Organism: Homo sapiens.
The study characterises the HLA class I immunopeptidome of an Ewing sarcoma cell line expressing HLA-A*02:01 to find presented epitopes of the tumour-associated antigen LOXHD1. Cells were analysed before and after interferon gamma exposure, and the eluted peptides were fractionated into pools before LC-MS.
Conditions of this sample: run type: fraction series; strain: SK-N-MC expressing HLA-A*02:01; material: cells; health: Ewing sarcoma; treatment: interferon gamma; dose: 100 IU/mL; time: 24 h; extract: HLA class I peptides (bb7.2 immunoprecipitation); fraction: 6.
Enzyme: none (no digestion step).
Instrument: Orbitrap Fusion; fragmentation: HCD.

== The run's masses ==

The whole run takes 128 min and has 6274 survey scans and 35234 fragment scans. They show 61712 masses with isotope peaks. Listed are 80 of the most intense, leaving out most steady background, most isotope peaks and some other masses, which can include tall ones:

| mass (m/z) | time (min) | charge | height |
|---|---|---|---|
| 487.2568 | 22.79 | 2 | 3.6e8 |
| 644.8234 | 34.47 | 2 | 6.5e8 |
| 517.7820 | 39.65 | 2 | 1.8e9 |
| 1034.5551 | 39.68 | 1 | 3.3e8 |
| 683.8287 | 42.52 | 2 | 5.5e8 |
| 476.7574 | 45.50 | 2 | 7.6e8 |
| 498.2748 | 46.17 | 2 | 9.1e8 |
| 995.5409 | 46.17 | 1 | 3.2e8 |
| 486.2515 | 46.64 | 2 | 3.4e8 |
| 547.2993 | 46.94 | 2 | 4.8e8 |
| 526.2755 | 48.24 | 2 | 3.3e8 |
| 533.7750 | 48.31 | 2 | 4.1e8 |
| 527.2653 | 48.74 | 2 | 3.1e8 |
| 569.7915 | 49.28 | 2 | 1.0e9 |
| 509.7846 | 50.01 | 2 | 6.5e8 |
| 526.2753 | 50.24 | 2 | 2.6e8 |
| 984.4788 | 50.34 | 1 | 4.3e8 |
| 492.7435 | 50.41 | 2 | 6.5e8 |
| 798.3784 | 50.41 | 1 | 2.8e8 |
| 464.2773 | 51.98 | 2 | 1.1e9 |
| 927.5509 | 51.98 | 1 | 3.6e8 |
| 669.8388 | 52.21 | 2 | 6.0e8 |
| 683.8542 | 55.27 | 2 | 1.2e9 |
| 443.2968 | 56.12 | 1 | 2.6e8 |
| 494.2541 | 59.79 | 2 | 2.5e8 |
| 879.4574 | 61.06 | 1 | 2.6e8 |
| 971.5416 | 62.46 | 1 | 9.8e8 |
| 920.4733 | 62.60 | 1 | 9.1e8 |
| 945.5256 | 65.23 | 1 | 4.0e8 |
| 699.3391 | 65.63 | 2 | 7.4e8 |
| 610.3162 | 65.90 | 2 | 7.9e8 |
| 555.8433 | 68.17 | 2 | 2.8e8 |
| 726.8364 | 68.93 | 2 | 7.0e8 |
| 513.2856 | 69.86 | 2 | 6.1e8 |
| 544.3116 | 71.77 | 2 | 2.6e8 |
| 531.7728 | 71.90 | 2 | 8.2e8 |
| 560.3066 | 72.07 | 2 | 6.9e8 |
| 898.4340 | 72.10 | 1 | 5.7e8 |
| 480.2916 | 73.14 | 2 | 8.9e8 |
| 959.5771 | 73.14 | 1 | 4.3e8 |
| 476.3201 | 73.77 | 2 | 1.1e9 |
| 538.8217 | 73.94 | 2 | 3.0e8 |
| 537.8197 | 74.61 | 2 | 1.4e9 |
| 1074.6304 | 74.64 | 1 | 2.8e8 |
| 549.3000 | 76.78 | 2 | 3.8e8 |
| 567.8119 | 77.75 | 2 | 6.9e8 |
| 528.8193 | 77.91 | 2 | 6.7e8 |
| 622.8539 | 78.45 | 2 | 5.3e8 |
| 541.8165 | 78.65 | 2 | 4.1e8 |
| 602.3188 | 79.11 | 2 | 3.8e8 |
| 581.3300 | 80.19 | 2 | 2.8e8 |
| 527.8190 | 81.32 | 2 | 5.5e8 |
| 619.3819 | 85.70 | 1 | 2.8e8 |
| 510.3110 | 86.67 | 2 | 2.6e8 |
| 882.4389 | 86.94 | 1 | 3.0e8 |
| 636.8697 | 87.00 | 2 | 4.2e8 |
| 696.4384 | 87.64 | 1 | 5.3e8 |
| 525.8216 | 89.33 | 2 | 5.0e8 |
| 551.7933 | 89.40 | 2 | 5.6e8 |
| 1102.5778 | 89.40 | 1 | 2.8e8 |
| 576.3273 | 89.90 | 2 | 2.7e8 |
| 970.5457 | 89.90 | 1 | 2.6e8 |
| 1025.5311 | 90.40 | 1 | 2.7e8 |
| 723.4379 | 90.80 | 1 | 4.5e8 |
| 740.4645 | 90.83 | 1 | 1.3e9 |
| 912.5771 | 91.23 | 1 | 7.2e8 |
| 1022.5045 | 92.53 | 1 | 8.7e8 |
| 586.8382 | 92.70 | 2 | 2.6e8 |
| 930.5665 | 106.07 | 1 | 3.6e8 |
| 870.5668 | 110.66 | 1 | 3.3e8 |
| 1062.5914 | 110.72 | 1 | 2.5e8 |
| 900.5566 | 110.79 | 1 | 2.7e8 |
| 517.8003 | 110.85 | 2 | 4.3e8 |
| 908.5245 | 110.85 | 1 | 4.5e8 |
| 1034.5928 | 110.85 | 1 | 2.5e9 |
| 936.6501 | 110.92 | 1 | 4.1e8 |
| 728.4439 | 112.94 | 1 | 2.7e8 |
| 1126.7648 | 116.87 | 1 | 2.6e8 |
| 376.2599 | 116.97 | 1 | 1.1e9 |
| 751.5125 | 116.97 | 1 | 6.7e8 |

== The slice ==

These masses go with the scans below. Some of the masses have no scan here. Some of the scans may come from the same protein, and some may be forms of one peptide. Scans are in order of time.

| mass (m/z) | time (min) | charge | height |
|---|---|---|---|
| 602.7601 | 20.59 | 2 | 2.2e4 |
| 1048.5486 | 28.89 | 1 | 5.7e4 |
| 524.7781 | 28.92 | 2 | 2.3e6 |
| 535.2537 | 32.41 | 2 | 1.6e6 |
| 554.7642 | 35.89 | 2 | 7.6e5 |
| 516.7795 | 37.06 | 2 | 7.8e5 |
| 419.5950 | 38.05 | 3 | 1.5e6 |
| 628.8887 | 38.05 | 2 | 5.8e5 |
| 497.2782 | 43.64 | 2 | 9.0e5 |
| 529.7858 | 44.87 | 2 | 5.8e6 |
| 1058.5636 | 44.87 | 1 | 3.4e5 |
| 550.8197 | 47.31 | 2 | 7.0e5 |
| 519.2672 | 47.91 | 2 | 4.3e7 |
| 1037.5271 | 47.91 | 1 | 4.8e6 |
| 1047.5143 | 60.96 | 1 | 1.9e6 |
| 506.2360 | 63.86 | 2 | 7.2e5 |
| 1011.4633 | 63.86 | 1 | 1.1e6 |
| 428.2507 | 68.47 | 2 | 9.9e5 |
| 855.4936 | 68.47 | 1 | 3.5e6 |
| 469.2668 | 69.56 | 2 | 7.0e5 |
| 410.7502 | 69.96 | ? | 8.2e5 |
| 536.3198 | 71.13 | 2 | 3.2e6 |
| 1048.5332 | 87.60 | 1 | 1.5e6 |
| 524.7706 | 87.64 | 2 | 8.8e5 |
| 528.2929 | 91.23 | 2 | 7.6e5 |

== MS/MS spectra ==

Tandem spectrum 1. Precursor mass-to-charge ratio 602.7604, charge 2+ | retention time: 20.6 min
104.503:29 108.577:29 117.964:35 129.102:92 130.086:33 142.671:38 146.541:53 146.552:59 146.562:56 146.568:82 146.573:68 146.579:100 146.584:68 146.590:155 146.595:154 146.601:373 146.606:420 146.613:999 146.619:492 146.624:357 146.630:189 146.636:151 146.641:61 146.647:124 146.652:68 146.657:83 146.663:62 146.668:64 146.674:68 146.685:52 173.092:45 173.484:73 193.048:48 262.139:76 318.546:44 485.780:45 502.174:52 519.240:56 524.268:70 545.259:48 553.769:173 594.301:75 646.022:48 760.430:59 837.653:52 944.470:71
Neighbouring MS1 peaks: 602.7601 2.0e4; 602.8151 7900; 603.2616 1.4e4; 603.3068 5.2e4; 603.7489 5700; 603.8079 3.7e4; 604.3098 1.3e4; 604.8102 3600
Fragment matches: none made
Sequences that fit: unknown

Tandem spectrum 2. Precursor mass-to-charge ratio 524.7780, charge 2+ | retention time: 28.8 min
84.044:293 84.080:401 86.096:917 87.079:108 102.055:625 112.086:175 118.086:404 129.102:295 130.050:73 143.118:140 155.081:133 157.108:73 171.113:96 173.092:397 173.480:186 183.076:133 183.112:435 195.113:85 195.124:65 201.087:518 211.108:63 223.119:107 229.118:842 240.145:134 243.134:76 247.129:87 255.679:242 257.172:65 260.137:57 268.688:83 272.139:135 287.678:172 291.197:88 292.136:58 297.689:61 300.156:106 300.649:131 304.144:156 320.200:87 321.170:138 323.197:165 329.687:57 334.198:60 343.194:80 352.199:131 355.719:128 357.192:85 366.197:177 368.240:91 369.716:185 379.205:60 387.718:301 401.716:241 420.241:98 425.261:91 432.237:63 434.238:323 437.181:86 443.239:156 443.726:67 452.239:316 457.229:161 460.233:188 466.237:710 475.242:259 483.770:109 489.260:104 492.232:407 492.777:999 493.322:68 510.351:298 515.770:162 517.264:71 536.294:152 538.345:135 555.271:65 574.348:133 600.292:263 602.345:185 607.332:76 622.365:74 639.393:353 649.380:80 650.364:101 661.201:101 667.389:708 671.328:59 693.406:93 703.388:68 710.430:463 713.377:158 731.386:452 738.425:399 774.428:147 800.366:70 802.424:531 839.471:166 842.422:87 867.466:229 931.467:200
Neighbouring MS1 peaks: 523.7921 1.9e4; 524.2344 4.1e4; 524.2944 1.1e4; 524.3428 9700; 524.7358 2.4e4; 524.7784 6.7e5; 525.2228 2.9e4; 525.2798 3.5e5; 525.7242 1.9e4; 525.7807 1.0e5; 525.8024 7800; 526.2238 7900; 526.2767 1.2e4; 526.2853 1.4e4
Fragment matches: E-H2O immonium = 84.04; K-NH3 immonium = 84.08; L/I immonium = 86.10; E immonium = 102.06; R-NH3 immonium = 112.09; y1 = 118.09; y2-H2O = 229.12; b2-CH4SO = 240.15; y2 = 247.13; y3-H2O = 300.16; b2 = 304.14; b6-H2O++ = 357.19; b6++ = 366.20; b3-CH4SO = 368.24; b7++ = 401.72; b4-CH4SO = 425.26; b3 = 432.24; b8-H2O++ = 457.23; b8++ = 466.24; b4 = 489.26; prec-CH4SO++ = 492.78; prec-H2O++ = 515.77; b5-CH4SO = 538.35; a5 = 574.35; b5 = 602.35; b6-CH4SO = 667.39; a6 = 703.39; b6-H2O = 713.38; b6 = 731.39; b7-CH4SO = 738.43; a7 = 774.43; b7 = 802.42; b8-CH4SO = 867.47; b8 = 931.47
Sequences that fit: {"RM[Oxidation]KGLEAEV": "99%"}
Source protein: 1-phosphatidylinositol 4,5-bisphosphate phosphodiesterase beta-2 (PLCB2, Q00722)

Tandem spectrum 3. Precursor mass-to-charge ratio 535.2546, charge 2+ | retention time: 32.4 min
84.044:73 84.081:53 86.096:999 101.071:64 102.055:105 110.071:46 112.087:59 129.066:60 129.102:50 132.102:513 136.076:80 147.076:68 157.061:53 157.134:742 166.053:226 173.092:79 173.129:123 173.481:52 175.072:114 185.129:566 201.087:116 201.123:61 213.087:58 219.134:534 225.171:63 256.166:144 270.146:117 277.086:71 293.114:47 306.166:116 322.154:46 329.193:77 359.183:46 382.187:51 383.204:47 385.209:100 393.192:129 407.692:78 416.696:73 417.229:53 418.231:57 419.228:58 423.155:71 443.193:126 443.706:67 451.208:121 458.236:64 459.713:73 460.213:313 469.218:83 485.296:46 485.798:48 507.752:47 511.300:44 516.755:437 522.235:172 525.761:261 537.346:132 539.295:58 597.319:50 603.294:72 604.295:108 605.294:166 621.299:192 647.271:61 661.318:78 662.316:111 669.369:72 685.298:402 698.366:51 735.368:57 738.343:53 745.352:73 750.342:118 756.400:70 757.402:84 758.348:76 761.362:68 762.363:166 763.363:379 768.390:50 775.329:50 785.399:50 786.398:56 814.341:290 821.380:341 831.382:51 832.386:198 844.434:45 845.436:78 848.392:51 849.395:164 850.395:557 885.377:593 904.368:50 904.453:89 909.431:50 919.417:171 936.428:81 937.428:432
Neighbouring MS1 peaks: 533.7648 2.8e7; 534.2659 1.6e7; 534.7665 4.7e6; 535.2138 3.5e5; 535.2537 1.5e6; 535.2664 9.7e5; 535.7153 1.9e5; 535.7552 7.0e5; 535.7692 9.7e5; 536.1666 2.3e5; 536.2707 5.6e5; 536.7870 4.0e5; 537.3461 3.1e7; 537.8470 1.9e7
Fragment matches: E-H2O immonium = 84.04; L/I immonium = 86.10; E immonium = 102.06; R-NH3 immonium = 112.09; Y immonium = 136.08; a2 = 157.13; y1 = 166.05; b2 = 185.13; b3 = 256.17; y2 = 322.15; y3-CH4SO = 329.19; b4 = 385.21; y3 = 393.19; y7++ = 443.19; y4-CH4SO = 458.24; y4 = 522.24; y5-CH4SO = 621.30; y5 = 685.30; y6-CH4SO = 750.34; y6 = 814.34; y7-CH4SO = 821.38; y7 = 885.38; b8 = 904.45
Sequences that fit: {"ALAEYEARM[Oxidation]": "99%"}
Source protein: 1-phosphatidylinositol 4,5-bisphosphate phosphodiesterase beta-2 (PLCB2, Q00722)

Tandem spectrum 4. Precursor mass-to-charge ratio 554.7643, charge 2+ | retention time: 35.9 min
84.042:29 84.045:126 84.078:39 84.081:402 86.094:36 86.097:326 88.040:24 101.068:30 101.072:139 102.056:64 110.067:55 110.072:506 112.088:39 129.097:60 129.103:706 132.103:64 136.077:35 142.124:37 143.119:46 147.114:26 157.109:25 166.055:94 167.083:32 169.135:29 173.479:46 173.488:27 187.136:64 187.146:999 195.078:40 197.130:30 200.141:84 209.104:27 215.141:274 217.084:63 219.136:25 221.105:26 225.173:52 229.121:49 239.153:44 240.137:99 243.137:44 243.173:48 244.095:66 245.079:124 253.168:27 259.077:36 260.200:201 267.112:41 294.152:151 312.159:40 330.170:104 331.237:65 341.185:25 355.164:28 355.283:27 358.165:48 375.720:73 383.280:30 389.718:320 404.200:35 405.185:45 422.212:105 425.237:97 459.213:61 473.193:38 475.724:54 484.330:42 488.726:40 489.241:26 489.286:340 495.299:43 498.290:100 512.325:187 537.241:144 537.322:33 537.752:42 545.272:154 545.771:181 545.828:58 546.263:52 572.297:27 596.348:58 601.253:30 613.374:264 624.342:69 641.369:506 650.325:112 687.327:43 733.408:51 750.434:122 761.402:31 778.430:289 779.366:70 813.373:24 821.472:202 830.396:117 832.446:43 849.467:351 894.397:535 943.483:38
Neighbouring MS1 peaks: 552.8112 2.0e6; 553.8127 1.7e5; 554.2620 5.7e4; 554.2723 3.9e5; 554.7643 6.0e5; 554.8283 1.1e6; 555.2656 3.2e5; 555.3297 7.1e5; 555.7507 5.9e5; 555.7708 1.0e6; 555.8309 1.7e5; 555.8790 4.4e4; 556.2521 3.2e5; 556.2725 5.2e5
Fragment matches: E-H2O immonium = 84.05; K-NH3 immonium = 84.08; L/I immonium = 86.10; D immonium = 88.04; Q immonium = 101.07; E immonium = 102.06; y1 = 166.06; a2 = 187.15; b2-H2O = 197.13; b2 = 215.14; y2 = 294.15; b3-H2O = 312.16; b3 = 330.17; internal-LDE = 358.17; y3-H2O = 404.20; y3-NH3 = 405.19; y3 = 422.21; b4 = 459.21; internal-DELD = 473.19; y4 = 537.24; b5 = 572.30; y5 = 650.33; b6 = 687.33; y6 = 779.37; y7-CH4SO = 830.40; y7 = 894.40; b8 = 943.48
Sequences that fit: {"TLDELDQKM[Oxidation]": "99%"}
Source protein: Protein BUD31 homolog (BUD31, P41223)
Looks chimeric with: RLLEEHAKL (2+), giving y1 = 132.10; y2 = 260.20; y3 = 331.24; b3 = 383.28; b4 = 512.33; b5 = 641.37; b6 = 778.43; b7 = 849.47

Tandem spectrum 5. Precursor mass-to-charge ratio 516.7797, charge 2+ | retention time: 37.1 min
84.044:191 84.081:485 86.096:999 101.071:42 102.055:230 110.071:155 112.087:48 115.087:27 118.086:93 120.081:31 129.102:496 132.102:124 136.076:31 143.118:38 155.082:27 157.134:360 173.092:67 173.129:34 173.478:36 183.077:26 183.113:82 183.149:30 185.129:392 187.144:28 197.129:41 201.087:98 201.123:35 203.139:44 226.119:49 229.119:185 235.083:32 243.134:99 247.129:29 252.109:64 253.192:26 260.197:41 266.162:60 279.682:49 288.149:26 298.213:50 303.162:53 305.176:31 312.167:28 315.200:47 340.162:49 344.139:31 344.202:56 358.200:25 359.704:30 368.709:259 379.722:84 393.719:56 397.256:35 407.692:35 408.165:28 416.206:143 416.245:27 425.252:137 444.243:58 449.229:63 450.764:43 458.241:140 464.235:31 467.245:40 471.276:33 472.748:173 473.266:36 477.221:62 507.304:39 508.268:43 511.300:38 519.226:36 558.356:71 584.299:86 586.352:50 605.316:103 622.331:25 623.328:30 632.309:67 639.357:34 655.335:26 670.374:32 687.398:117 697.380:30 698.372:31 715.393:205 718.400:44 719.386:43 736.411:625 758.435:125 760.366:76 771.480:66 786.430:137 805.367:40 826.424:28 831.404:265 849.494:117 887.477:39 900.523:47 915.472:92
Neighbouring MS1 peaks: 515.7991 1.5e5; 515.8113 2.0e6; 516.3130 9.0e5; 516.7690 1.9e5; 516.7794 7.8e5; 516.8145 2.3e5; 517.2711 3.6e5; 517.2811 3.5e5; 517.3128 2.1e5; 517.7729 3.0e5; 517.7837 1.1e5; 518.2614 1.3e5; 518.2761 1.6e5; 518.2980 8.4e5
Compared with scan 2, this peptide measures about 16.00 Da lighter. Recurring here: scan 2's y1 and y2. Shifted by that mass: scan 2's b2 to 288.15, b3 to 416.25, b4 to 473.27, b5 to 586.35, b6 to 715.39.
Fragment matches: E-H2O immonium = 84.04; K-NH3 immonium = 84.08; L/I immonium = 86.10; E immonium = 102.06; R-NH3 immonium = 112.09; y1 = 118.09; y2-H2O = 229.12; y2 = 247.13; b2 = 288.15; b6++ = 358.20; b7++ = 393.72; b3 = 416.25; b8++ = 458.24; b4 = 473.27; prec-NH3++ = 508.27; a5 = 558.36; b5 = 586.35; a6 = 687.40; b6-H2O = 697.38; b6-NH3 = 698.37; b6 = 715.39; a7 = 758.44; b7 = 786.43; a8 = 887.48; b8 = 915.47
Sequences that fit: {"RMKGLEAEV": "99%"}
Source protein: 1-phosphatidylinositol 4,5-bisphosphate phosphodiesterase beta-2 (PLCB2, Q00722)

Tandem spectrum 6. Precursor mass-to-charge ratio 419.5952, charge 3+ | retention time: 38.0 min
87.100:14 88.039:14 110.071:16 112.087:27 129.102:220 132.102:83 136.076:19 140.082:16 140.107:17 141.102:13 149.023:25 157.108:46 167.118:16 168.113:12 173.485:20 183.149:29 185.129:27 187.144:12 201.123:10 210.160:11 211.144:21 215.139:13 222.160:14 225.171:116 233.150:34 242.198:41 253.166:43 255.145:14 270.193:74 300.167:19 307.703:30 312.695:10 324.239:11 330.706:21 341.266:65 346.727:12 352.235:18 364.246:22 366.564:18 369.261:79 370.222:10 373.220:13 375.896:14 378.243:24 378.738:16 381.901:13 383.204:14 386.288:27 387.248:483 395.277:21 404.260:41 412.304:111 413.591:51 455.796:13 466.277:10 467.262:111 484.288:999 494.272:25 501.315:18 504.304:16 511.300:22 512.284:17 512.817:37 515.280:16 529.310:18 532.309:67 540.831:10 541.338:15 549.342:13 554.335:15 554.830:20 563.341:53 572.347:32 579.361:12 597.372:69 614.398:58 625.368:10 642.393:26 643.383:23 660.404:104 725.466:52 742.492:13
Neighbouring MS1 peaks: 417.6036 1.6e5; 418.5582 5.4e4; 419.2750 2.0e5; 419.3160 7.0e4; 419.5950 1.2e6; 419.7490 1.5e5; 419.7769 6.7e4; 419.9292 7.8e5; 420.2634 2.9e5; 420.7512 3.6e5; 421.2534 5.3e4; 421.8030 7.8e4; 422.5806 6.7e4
Fragment matches: D immonium = 88.04; R-NH3 immonium = 112.09; y1 = 132.10; y2-H2O = 215.14; y2 = 233.15; a2 = 242.20; b2-NH3 = 253.17; b2 = 270.19; internal-KGN = 300.17; y6++ = 330.71; a3 = 341.27; b3-NH3 = 352.24; b3 = 369.26; y7-H2O++ = 378.24; y7-NH3++ = 378.74; y7++ = 387.25; prec-H2O+++ = 413.59; b8++ = 455.80; b4-H2O = 466.28; b4-NH3 = 467.26; b4 = 484.29; b9-NH3++ = 504.30; b9++ = 512.82; y5-NH3 = 515.28; y5 = 532.31; b10-H2O++ = 554.34; b10-NH3++ = 554.83; b10++ = 563.34; b5-H2O = 579.36; b5 = 597.37; y6-H2O = 642.39; y6-NH3 = 643.38; y6 = 660.40; b6 = 725.47
Sequences that fit: {"RLVDIKKGNTL": "99%"}
Source protein: Ubiquitin-conjugating enzyme E2 Q1 (UBE2Q1, Q7Z7E8)

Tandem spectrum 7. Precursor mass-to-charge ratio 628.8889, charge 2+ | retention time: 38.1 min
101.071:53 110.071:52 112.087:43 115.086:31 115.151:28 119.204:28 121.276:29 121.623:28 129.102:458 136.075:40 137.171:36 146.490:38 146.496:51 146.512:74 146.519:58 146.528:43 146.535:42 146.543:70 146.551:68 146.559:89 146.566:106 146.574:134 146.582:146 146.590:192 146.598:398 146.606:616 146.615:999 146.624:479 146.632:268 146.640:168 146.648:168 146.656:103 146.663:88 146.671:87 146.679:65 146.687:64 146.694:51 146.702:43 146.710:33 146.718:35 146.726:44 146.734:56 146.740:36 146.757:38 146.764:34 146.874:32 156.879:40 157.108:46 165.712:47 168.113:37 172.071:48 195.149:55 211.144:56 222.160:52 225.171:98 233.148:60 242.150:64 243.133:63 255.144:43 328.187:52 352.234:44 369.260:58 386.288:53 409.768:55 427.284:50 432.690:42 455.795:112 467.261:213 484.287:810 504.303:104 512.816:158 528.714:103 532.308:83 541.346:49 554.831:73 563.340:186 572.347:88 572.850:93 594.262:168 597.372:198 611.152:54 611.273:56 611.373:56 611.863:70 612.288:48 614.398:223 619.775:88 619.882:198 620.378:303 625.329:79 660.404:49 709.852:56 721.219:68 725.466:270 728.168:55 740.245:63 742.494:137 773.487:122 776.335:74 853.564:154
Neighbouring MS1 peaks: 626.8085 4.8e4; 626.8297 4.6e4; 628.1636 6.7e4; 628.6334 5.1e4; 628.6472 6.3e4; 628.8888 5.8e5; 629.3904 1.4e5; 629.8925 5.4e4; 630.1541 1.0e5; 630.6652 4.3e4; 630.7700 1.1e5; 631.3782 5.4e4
Same neutral mass as scan 6, at another charge and at about the same time. The peaks in common include that scan's b5, b6, b8++, b9++, b10++, y2, y5 and y6.
Fragment matches: R-NH3 immonium = 112.09; y2 = 233.15; internal-LVD = 328.19; b3-NH3 = 352.23; b3 = 369.26; b7++ = 427.28; b8++ = 455.80; b4-NH3 = 467.26; b4 = 484.29; b9-NH3++ = 504.30; b9++ = 512.82; y5 = 532.31; b10-NH3++ = 554.83; b10++ = 563.34; b5 = 597.37; prec-H2O++ = 619.88; prec-NH3++ = 620.38; y6 = 660.40; b6 = 725.47; y7 = 773.49; b7 = 853.56
Sequences that fit: {"RLVDIKKGNTL": "99%"}
Source protein: Ubiquitin-conjugating enzyme E2 Q1 (UBE2Q1, Q7Z7E8)

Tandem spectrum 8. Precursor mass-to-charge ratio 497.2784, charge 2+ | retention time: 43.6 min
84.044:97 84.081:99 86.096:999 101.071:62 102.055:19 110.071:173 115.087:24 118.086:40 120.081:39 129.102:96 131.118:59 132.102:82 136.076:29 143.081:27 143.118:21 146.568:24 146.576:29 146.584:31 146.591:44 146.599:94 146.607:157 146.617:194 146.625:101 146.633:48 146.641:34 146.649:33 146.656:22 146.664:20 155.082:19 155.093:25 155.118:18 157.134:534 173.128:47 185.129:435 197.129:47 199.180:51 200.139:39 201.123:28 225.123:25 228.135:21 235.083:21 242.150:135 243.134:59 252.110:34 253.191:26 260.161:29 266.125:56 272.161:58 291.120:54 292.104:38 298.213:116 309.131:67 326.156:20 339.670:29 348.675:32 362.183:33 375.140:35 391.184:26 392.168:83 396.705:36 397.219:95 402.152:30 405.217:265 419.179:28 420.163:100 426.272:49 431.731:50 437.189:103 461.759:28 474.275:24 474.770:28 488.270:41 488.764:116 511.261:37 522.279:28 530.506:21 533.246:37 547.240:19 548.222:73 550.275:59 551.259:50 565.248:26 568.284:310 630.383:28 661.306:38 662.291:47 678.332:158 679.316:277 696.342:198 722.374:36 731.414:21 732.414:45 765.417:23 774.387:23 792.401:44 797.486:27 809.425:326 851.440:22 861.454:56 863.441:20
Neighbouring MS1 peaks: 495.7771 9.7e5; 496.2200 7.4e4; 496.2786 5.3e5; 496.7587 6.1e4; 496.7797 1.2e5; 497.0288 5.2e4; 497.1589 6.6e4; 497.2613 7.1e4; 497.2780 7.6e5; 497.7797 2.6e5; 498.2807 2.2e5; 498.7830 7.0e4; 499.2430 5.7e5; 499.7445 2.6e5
Fragment matches: Q-NH3 immonium = 84.04; L/I immonium = 86.10; Q immonium = 101.07; H immonium = 110.07; y1 = 132.10; a2 = 157.13; b2 = 185.13; y2-H2O = 242.15; y2-NH3 = 243.13; internal-NH = 252.11; y2 = 260.16; internal-HQ = 266.13; b3 = 298.21; internal-GNH = 309.13; y6++ = 348.68; y7-NH3++ = 396.71; y3 = 397.22; y7++ = 405.22; b4 = 426.27; b8++ = 431.73; internal-QGNH = 437.19; y8++ = 461.76; prec-H2O++ = 488.27; prec-NH3++ = 488.76; y4 = 511.26; y5-NH3 = 551.26; y5 = 568.28; y6-NH3 = 679.32; y6 = 696.34; y7-NH3 = 792.40; y7 = 809.43
Sequences that fit: {"ALLQGNHQI": "99%"}
Source protein: Coatomer subunit alpha (COPA, P53621)

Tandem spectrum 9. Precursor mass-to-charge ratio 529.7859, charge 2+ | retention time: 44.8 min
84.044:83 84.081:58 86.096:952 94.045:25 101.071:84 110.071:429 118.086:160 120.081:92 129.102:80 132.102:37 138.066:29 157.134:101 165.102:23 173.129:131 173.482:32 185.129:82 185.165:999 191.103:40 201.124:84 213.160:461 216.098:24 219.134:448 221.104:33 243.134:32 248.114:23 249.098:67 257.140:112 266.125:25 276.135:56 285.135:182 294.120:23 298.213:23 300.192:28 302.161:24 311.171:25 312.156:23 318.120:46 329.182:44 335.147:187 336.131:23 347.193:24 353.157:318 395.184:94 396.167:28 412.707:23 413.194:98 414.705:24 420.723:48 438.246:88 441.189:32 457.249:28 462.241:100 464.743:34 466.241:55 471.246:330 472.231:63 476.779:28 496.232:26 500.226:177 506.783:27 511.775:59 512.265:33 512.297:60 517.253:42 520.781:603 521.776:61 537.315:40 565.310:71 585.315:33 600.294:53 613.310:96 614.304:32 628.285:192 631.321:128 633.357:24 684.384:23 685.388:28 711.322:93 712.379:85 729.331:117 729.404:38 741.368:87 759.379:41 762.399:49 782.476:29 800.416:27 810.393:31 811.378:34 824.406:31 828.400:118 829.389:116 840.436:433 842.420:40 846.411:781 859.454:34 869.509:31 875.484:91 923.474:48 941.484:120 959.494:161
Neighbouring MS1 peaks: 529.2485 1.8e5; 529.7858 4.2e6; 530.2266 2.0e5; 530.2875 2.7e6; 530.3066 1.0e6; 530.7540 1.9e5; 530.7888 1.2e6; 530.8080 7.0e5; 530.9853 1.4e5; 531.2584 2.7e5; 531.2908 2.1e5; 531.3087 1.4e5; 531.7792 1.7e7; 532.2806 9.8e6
Fragment matches: Q-NH3 immonium = 84.04; L/I immonium = 86.10; Q immonium = 101.07; H immonium = 110.07; y1 = 118.09; F immonium = 120.08; a2 = 185.17; y2-H2O = 201.12; b2 = 213.16; internal-SQ = 216.10; y2 = 219.13; internal-HF-CO = 257.14; internal-QH = 266.13; internal-FQ = 276.14; internal-HF = 285.14; b3 = 300.19; y3-H2O = 329.18; internal-SQH-H2O = 335.15; y3 = 347.19; internal-SQH = 353.16; internal-QHF = 413.19; y7-H2O++ = 414.71; b7++ = 420.72; b8-H2O++ = 462.24; internal-LSQH = 466.24; b8++ = 471.25; internal-SQHF = 500.23; prec-H2O++ = 520.78; a5 = 537.32; b5 = 565.31; y5-H2O = 613.31; y5 = 631.32; a6 = 684.38; b6 = 712.38; y6-H2O = 741.37; y6 = 759.38; y7-H2O = 828.40; y7-NH3 = 829.39; b7 = 840.44; y7 = 846.41; b8-H2O = 923.47; b8 = 941.48; y8 = 959.49
Sequences that fit: {"VLSQHFQTV": "99%"}
Source protein: Serine racemase (SRR, Q9GZT4)

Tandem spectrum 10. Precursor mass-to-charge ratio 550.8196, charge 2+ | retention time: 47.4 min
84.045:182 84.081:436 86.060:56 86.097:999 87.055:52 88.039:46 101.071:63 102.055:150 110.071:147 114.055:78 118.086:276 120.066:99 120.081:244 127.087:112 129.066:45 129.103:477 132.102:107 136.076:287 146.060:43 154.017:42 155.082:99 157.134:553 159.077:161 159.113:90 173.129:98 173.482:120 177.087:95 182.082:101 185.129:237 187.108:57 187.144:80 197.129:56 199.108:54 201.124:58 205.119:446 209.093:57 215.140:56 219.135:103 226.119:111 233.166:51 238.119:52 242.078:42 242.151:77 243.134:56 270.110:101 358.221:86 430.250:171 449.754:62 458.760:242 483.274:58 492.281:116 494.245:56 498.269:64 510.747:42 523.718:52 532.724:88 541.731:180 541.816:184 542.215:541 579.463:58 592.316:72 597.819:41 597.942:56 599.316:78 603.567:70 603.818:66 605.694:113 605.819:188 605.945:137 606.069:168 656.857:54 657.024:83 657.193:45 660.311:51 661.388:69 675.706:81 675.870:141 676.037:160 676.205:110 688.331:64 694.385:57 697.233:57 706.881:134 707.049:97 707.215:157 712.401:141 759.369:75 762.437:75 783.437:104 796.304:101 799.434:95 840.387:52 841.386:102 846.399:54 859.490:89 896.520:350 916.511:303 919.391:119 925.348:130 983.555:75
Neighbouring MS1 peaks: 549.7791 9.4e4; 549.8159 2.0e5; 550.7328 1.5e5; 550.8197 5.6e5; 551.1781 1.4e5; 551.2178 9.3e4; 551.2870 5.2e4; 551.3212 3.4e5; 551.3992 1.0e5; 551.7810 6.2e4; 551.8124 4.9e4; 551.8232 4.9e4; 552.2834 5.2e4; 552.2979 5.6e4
Fragment matches: K-NH3 immonium = 84.08; L/I immonium = 86.10; N immonium = 87.06; y1 = 118.09; a2 = 157.13; b2 = 185.13; y2-H2O = 187.11; y2 = 205.12; b3 = 242.15; y8++ = 430.25; y9-H2O++ = 449.75; y9++ = 458.76; b10-H2O++ = 483.27; b10++ = 492.28; prec-H2O++ = 541.82; y6 = 661.39; y7 = 762.44; b8 = 783.44; y8 = 859.49; b9 = 896.52; y9 = 916.51; b10 = 983.56
Sequences that fit: {"ALGPTNKTLSV": "99%"}
Source protein: Methionine synthase (MTR, Q99707)

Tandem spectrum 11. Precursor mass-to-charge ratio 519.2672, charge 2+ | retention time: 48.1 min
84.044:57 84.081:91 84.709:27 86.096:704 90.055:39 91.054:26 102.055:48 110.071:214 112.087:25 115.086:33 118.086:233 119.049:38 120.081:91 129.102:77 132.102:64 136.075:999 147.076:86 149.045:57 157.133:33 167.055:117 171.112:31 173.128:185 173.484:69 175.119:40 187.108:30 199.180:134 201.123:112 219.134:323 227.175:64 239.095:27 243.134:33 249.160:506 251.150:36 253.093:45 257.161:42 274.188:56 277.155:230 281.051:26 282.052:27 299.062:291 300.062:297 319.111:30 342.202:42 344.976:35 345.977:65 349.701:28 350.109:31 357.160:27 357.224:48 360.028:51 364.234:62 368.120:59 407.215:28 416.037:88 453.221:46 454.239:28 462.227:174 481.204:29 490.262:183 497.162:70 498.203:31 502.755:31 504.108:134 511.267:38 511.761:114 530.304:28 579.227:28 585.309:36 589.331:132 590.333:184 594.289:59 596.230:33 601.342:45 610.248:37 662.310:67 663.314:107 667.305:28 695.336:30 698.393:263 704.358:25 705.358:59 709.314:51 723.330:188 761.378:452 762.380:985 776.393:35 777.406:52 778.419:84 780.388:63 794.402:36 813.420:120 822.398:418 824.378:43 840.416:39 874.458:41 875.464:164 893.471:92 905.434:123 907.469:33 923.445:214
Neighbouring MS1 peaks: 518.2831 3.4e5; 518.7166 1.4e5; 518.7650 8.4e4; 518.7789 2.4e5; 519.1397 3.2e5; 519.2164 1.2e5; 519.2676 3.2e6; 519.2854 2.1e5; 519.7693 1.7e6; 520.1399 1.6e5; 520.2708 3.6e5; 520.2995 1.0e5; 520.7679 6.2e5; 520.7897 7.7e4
Fragment matches: E-H2O immonium = 84.04; L/I immonium = 86.10; E immonium = 102.06; R-NH3 immonium = 112.09; y1 = 118.09; Y immonium = 136.08; a2 = 249.16; y2-NH3 = 257.16; y2 = 274.19; b2 = 277.16; y4 = 490.26; y5 = 589.33; y6 = 704.36; y7 = 761.38; y8 = 874.46
Sequences that fit: {"YLGDVSERV": "99%"}
Source protein: Coatomer subunit alpha (COPA, P53621)

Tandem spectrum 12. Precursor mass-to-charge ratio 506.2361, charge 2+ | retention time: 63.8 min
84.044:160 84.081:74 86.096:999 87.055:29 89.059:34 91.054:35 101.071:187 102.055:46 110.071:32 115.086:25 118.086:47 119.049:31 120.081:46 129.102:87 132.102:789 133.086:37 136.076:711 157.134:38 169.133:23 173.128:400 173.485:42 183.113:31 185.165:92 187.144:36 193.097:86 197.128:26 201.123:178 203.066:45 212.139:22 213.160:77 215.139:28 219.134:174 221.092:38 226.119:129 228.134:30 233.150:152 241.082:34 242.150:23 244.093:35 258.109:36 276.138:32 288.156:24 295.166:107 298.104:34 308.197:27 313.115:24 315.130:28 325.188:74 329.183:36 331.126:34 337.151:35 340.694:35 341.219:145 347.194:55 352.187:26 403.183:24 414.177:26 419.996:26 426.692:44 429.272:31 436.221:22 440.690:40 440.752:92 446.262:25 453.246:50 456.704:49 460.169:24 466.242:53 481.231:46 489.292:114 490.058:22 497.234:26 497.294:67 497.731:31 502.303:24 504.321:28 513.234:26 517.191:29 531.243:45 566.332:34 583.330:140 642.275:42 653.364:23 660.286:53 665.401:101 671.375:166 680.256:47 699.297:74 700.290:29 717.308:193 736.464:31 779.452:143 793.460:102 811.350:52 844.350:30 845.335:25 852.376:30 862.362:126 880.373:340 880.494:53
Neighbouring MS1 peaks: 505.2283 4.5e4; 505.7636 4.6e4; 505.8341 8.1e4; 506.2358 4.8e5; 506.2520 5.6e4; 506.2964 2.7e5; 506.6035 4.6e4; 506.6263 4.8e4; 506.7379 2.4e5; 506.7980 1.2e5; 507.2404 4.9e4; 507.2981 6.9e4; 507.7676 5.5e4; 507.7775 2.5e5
Fragment matches: E-H2O immonium = 84.04; L/I immonium = 86.10; Q immonium = 101.07; E immonium = 102.06; y1 = 132.10; Y immonium = 136.08; a2 = 173.13; b2-H2O = 183.11; internal-GY-CO = 193.10; b2 = 201.12; internal-SD = 203.07; internal-GY = 221.09; internal-DQ = 244.09; internal-QE = 258.11; b3 = 288.16; y2 = 295.17; internal-SDQ-H2O = 313.12; internal-QEG = 315.13; internal-SDQ = 331.13; y3 = 352.19; b4 = 403.18; internal-SDQE = 460.17; y4 = 481.23; prec-H2O++ = 497.23; prec-H2O++ isotope = 497.73; b5-H2O = 513.23; b5 = 531.24; b6-H2O = 642.28; b6 = 660.29; b7-H2O = 699.30; b7 = 717.31; y7 = 811.35; a8 = 852.38; b8-H2O = 862.36; b8 = 880.37
Sequences that fit: {"SLSDQEGYL": "99%"}
Source protein: mRNA decay activator protein ZFP36L1 (ZFP36L1, Q07352)

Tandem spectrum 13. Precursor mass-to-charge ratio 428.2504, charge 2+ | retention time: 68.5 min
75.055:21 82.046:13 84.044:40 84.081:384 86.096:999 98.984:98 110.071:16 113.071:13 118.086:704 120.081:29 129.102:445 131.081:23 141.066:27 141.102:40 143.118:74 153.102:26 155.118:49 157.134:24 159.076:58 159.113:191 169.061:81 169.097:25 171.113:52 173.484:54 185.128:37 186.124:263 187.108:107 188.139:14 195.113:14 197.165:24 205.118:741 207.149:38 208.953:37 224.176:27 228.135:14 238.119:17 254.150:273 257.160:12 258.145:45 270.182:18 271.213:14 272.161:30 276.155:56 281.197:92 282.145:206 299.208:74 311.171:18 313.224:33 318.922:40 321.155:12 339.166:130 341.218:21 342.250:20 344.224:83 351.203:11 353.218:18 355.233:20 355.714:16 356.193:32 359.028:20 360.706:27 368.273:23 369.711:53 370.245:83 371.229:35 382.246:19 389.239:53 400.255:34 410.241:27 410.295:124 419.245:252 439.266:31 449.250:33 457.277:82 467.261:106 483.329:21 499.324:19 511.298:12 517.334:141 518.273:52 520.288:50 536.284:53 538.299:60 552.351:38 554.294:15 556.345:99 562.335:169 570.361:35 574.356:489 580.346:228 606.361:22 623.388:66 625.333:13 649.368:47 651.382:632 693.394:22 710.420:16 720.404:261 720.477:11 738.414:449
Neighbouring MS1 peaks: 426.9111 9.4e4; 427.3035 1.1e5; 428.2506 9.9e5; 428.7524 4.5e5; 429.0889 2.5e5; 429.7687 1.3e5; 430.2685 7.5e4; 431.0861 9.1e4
Fragment matches: a1 = 84.04; K-NH3 immonium = 84.08; L/I immonium = 86.10; y1 = 118.09; internal-AS-CO = 131.08; a2 = 141.07; internal-GI-CO = 143.12; internal-LA-CO = 157.13; internal-AS = 159.08; b2 = 169.06; internal-GI = 171.11; internal-LA = 185.13; internal-GK = 186.12; y2-H2O = 187.11; y2 = 205.12; internal-GIG = 228.14; a3 = 254.15; y3-H2O = 258.15; internal-LAS = 272.16; y3 = 276.16; b3 = 282.15; internal-IGK = 299.21; a4 = 311.17; internal-KLA = 313.22; b4-H2O = 321.16; b4 = 339.17; y7++ = 344.22; b8-H2O++ = 360.71; b8++ = 369.71; internal-GKLA = 370.25; y4-H2O = 371.23; y4 = 389.24; internal-KLAS = 400.26; prec-H2O++ = 419.25; a5 = 439.27; b5-H2O = 449.25; b5 = 467.26; y5-H2O = 499.32; y5 = 517.33; a6 = 552.35; y6-H2O = 556.35; b6-H2O = 562.34; y6 = 574.36; b6 = 580.35; a7 = 623.39; b7 = 651.38; a8 = 710.42; b8-H2O = 720.40; b8 = 738.41
Sequences that fit: {"[Gln->pyro-Glu]-QGIGKLASV": "99%"}
Source protein: Large ribosomal subunit protein P2 (RPLP2, P05387)

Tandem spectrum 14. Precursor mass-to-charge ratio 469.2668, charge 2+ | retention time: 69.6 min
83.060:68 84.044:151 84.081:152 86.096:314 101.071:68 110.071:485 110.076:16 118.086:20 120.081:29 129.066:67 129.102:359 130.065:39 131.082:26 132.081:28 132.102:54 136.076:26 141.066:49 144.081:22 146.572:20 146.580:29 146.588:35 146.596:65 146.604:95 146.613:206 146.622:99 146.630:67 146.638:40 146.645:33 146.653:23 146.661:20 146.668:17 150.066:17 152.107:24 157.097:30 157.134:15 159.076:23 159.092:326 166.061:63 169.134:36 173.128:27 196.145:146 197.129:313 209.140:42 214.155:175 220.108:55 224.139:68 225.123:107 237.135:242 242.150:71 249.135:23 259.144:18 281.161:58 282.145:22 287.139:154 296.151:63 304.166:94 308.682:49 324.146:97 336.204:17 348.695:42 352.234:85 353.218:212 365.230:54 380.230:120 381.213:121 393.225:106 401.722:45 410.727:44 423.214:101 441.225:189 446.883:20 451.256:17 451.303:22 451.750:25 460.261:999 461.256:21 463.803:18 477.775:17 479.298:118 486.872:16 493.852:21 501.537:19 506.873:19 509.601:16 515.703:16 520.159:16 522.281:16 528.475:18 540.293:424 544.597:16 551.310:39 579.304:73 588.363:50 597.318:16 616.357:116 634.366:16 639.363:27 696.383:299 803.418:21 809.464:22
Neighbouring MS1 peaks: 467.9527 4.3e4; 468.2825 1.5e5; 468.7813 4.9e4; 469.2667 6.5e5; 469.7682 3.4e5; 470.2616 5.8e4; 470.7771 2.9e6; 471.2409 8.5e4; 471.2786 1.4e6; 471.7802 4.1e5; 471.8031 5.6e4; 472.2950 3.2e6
Fragment matches: Q-NH3 immonium = 84.04; L/I immonium = 86.10; a1 = 101.07; H immonium = 110.07; y1 = 118.09; internal-GV-CO = 129.10; internal-GV = 157.10; W immonium = 159.09; internal-VH-CO = 209.14; a2 = 214.16; b2-H2O = 224.14; b2-NH3 = 225.12; internal-VH = 237.14; b2 = 242.15; b3-H2O = 281.16; b3-NH3 = 282.15; internal-HW-CO = 296.15; y2 = 304.17; b6-H2O++ = 308.68; internal-HW = 324.15; internal-VVH = 336.20; y6++ = 348.70; b4-H2O = 380.23; b4-NH3 = 381.21; internal-GVVH = 393.23; b7-H2O++ = 401.72; b7++ = 410.73; y3-H2O = 423.21; y3 = 441.23; prec-H2O++ = 460.26; b5-H2O = 479.30; y4-H2O = 522.28; y4 = 540.29; b6-H2O = 616.36; b6 = 634.37; y5 = 639.36; y6 = 696.38; b7-NH3 = 803.42; y7 = 809.46
Sequences that fit: {"QLGVVHWV": "99%"}
Source protein: Chemerin-like receptor 2 (CMKLR2, P46091)

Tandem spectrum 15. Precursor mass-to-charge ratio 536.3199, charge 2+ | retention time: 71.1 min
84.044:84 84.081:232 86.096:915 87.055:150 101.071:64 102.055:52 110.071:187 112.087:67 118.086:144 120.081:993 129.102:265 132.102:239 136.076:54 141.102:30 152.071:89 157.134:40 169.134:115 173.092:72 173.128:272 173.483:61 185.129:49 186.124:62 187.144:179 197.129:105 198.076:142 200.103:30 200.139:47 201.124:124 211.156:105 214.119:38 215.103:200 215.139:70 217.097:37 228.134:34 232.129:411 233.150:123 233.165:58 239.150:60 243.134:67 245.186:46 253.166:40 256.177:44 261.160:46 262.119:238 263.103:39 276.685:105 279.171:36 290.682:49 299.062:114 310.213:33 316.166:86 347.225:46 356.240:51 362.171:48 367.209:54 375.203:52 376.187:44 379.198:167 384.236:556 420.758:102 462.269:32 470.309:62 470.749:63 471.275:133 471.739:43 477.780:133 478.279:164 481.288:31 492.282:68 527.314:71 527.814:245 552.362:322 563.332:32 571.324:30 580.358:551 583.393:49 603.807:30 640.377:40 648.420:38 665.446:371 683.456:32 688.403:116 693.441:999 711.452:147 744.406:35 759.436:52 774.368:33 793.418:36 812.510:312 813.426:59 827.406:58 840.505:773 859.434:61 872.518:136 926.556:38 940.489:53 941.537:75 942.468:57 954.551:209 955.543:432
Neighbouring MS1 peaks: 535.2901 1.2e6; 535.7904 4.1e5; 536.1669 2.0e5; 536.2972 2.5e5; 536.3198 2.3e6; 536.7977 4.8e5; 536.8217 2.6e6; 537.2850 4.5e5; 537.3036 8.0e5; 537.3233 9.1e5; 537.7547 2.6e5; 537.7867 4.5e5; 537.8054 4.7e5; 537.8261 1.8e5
Fragment matches: Q-NH3 immonium = 84.04; L/I immonium = 86.10; N immonium = 87.06; Q immonium = 101.07; R-NH3 immonium = 112.09; y1 = 118.09; F immonium = 120.08; internal-PV-CO = 169.13; internal-PV = 197.13; internal-VQ-CO = 200.14; y2-H2O = 214.12; y2-NH3 = 215.10; internal-VQ = 228.13; y2 = 232.13; internal-LF-CO = 233.17; b2-NH3 = 239.15; b2 = 256.18; internal-LF = 261.16; internal-FN = 262.12; b5++ = 290.68; internal-PVL = 310.21; b6++ = 347.23; a3 = 356.24; y3-NH3 = 362.17; b3-NH3 = 367.21; internal-LFN = 375.20; y3 = 379.20; b3 = 384.24; b7++ = 420.76; b8++ = 477.78; b4 = 481.29; y4 = 492.28; prec-H2O++ = 527.31; a5 = 552.36; b5-NH3 = 563.33; internal-PVLFN = 571.32; b5 = 580.36; a6 = 665.45; y6 = 688.40; b6 = 693.44; a7 = 812.51; b7 = 840.51; a8 = 926.56; b8 = 954.55
Sequences that fit: {"RVQPVLFNV": "99%"}
Source protein: Inositol polyphosphate-4-phosphatase type I A (INPP4A, Q96PE3)
Looks chimeric with: SLLRLQETL (2+), giving y1 = 132.10; b2 = 201.12; y2 = 233.15; b4 = 470.31; b5 = 583.39; b6 = 711.45; y6 = 759.44; y7 = 872.52; b8 = 941.54

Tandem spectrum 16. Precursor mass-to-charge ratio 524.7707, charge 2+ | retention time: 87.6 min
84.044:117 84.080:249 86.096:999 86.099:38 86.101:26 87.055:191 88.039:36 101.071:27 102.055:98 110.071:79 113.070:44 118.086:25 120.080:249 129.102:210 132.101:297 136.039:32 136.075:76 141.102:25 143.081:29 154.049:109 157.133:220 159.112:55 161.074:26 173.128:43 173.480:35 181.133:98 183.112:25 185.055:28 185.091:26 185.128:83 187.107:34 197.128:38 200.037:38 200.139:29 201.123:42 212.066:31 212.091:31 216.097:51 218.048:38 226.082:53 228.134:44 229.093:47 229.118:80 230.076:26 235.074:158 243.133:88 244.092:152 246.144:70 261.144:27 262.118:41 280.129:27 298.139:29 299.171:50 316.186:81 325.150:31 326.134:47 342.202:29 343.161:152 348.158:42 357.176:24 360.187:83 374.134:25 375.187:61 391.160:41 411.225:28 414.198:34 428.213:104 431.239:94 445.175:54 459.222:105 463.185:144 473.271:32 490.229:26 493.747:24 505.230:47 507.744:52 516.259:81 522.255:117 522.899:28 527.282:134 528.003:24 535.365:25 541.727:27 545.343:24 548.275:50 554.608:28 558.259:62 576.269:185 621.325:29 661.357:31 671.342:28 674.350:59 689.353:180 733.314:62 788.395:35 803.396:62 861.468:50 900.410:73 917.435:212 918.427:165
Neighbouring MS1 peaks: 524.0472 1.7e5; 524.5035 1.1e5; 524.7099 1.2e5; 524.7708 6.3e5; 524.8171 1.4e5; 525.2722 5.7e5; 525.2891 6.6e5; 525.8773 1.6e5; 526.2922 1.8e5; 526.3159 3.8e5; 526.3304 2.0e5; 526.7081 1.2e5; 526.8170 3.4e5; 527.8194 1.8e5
Fragment matches: E-H2O immonium = 84.04; L/I immonium = 86.10; N immonium = 87.06; E immonium = 102.06; F immonium = 120.08; y1 = 132.10; a2 = 157.13; b2 = 185.13; y2-H2O = 243.13; y2 = 261.14; b3 = 299.17; internal-NEV-H2O = 325.15; internal-NEV = 343.16; y3-H2O = 357.18; y3 = 375.19; internal-FNE = 391.16; b4 = 428.21; internal-NEVF = 490.23; y4-NH3 = 505.23; prec-NH3++ = 516.26; y4 = 522.26; b5 = 527.28; y5 = 621.33; b6 = 674.35; b7 = 788.40; b8-NH3 = 900.41; b8 = 917.44
Sequences that fit: {"AINEVFNEL": "98%"}
Source protein: Switch-associated protein 70 (SWAP70, Q9UH65)

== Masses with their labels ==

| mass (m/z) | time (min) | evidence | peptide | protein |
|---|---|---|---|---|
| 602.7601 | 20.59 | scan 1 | unknown | - |
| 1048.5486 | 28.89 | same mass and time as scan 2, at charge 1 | RM[Oxidation]KGLEAEV | PLCB2 |
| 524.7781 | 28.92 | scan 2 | RM[Oxidation]KGLEAEV | PLCB2 |
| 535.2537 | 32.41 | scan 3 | ALAEYEARM[Oxidation] | PLCB2 |
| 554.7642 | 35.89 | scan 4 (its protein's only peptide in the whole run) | TLDELDQKM[Oxidation] | BUD31 (rests on one peptide) |
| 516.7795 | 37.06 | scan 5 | RMKGLEAEV | PLCB2 |
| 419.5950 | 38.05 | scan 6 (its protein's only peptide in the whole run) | RLVDIKKGNTL | UBE2Q1 (rests on one peptide) |
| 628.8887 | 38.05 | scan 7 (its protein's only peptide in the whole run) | RLVDIKKGNTL | UBE2Q1 (rests on one peptide) |
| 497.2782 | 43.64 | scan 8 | ALLQGNHQI | COPA |
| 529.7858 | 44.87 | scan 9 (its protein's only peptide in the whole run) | VLSQHFQTV | SRR (rests on one peptide) |
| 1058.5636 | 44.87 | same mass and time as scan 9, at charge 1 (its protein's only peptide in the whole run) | VLSQHFQTV | SRR (rests on one peptide) |
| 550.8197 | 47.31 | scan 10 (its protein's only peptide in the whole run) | ALGPTNKTLSV | MTR (rests on one peptide) |
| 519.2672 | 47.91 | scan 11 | YLGDVSERV | COPA |
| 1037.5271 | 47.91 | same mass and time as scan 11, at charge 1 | YLGDVSERV | COPA |
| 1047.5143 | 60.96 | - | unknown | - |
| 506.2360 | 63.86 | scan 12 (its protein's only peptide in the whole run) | SLSDQEGYL | ZFP36L1 (rests on one peptide) |
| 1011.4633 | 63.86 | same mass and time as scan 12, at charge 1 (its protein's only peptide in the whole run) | SLSDQEGYL | ZFP36L1 (rests on one peptide) |
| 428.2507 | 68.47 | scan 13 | [Gln->pyro-Glu]-QGIGKLASV | RPLP2 |
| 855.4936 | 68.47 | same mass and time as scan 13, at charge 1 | [Gln->pyro-Glu]-QGIGKLASV | RPLP2 |
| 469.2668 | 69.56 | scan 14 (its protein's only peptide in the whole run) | QLGVVHWV | CMKLR2 (rests on one peptide) |
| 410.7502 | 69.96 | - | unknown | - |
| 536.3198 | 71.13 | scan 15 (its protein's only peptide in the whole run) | RVQPVLFNV | INPP4A (rests on one peptide) |
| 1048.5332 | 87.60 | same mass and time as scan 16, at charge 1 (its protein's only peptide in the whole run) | AINEVFNEL | SWAP70 (rests on one peptide) |
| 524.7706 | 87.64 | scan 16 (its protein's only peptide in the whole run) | AINEVFNEL | SWAP70 (rests on one peptide) |
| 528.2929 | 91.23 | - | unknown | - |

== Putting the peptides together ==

- Scans 2, 3 and 5: 2 peptides of 1-phosphatidylinositol 4,5-bisphosphate phosphodiesterase beta-2 (PLCB2, Q00722). These scans cover residues 1123-1138 of its 1185 residues.
- Scans 8 and 11: 2 peptides of Coatomer subunit alpha (COPA, P53621). These scans cover residues 681-689 and 738-746 of its 1224 residues.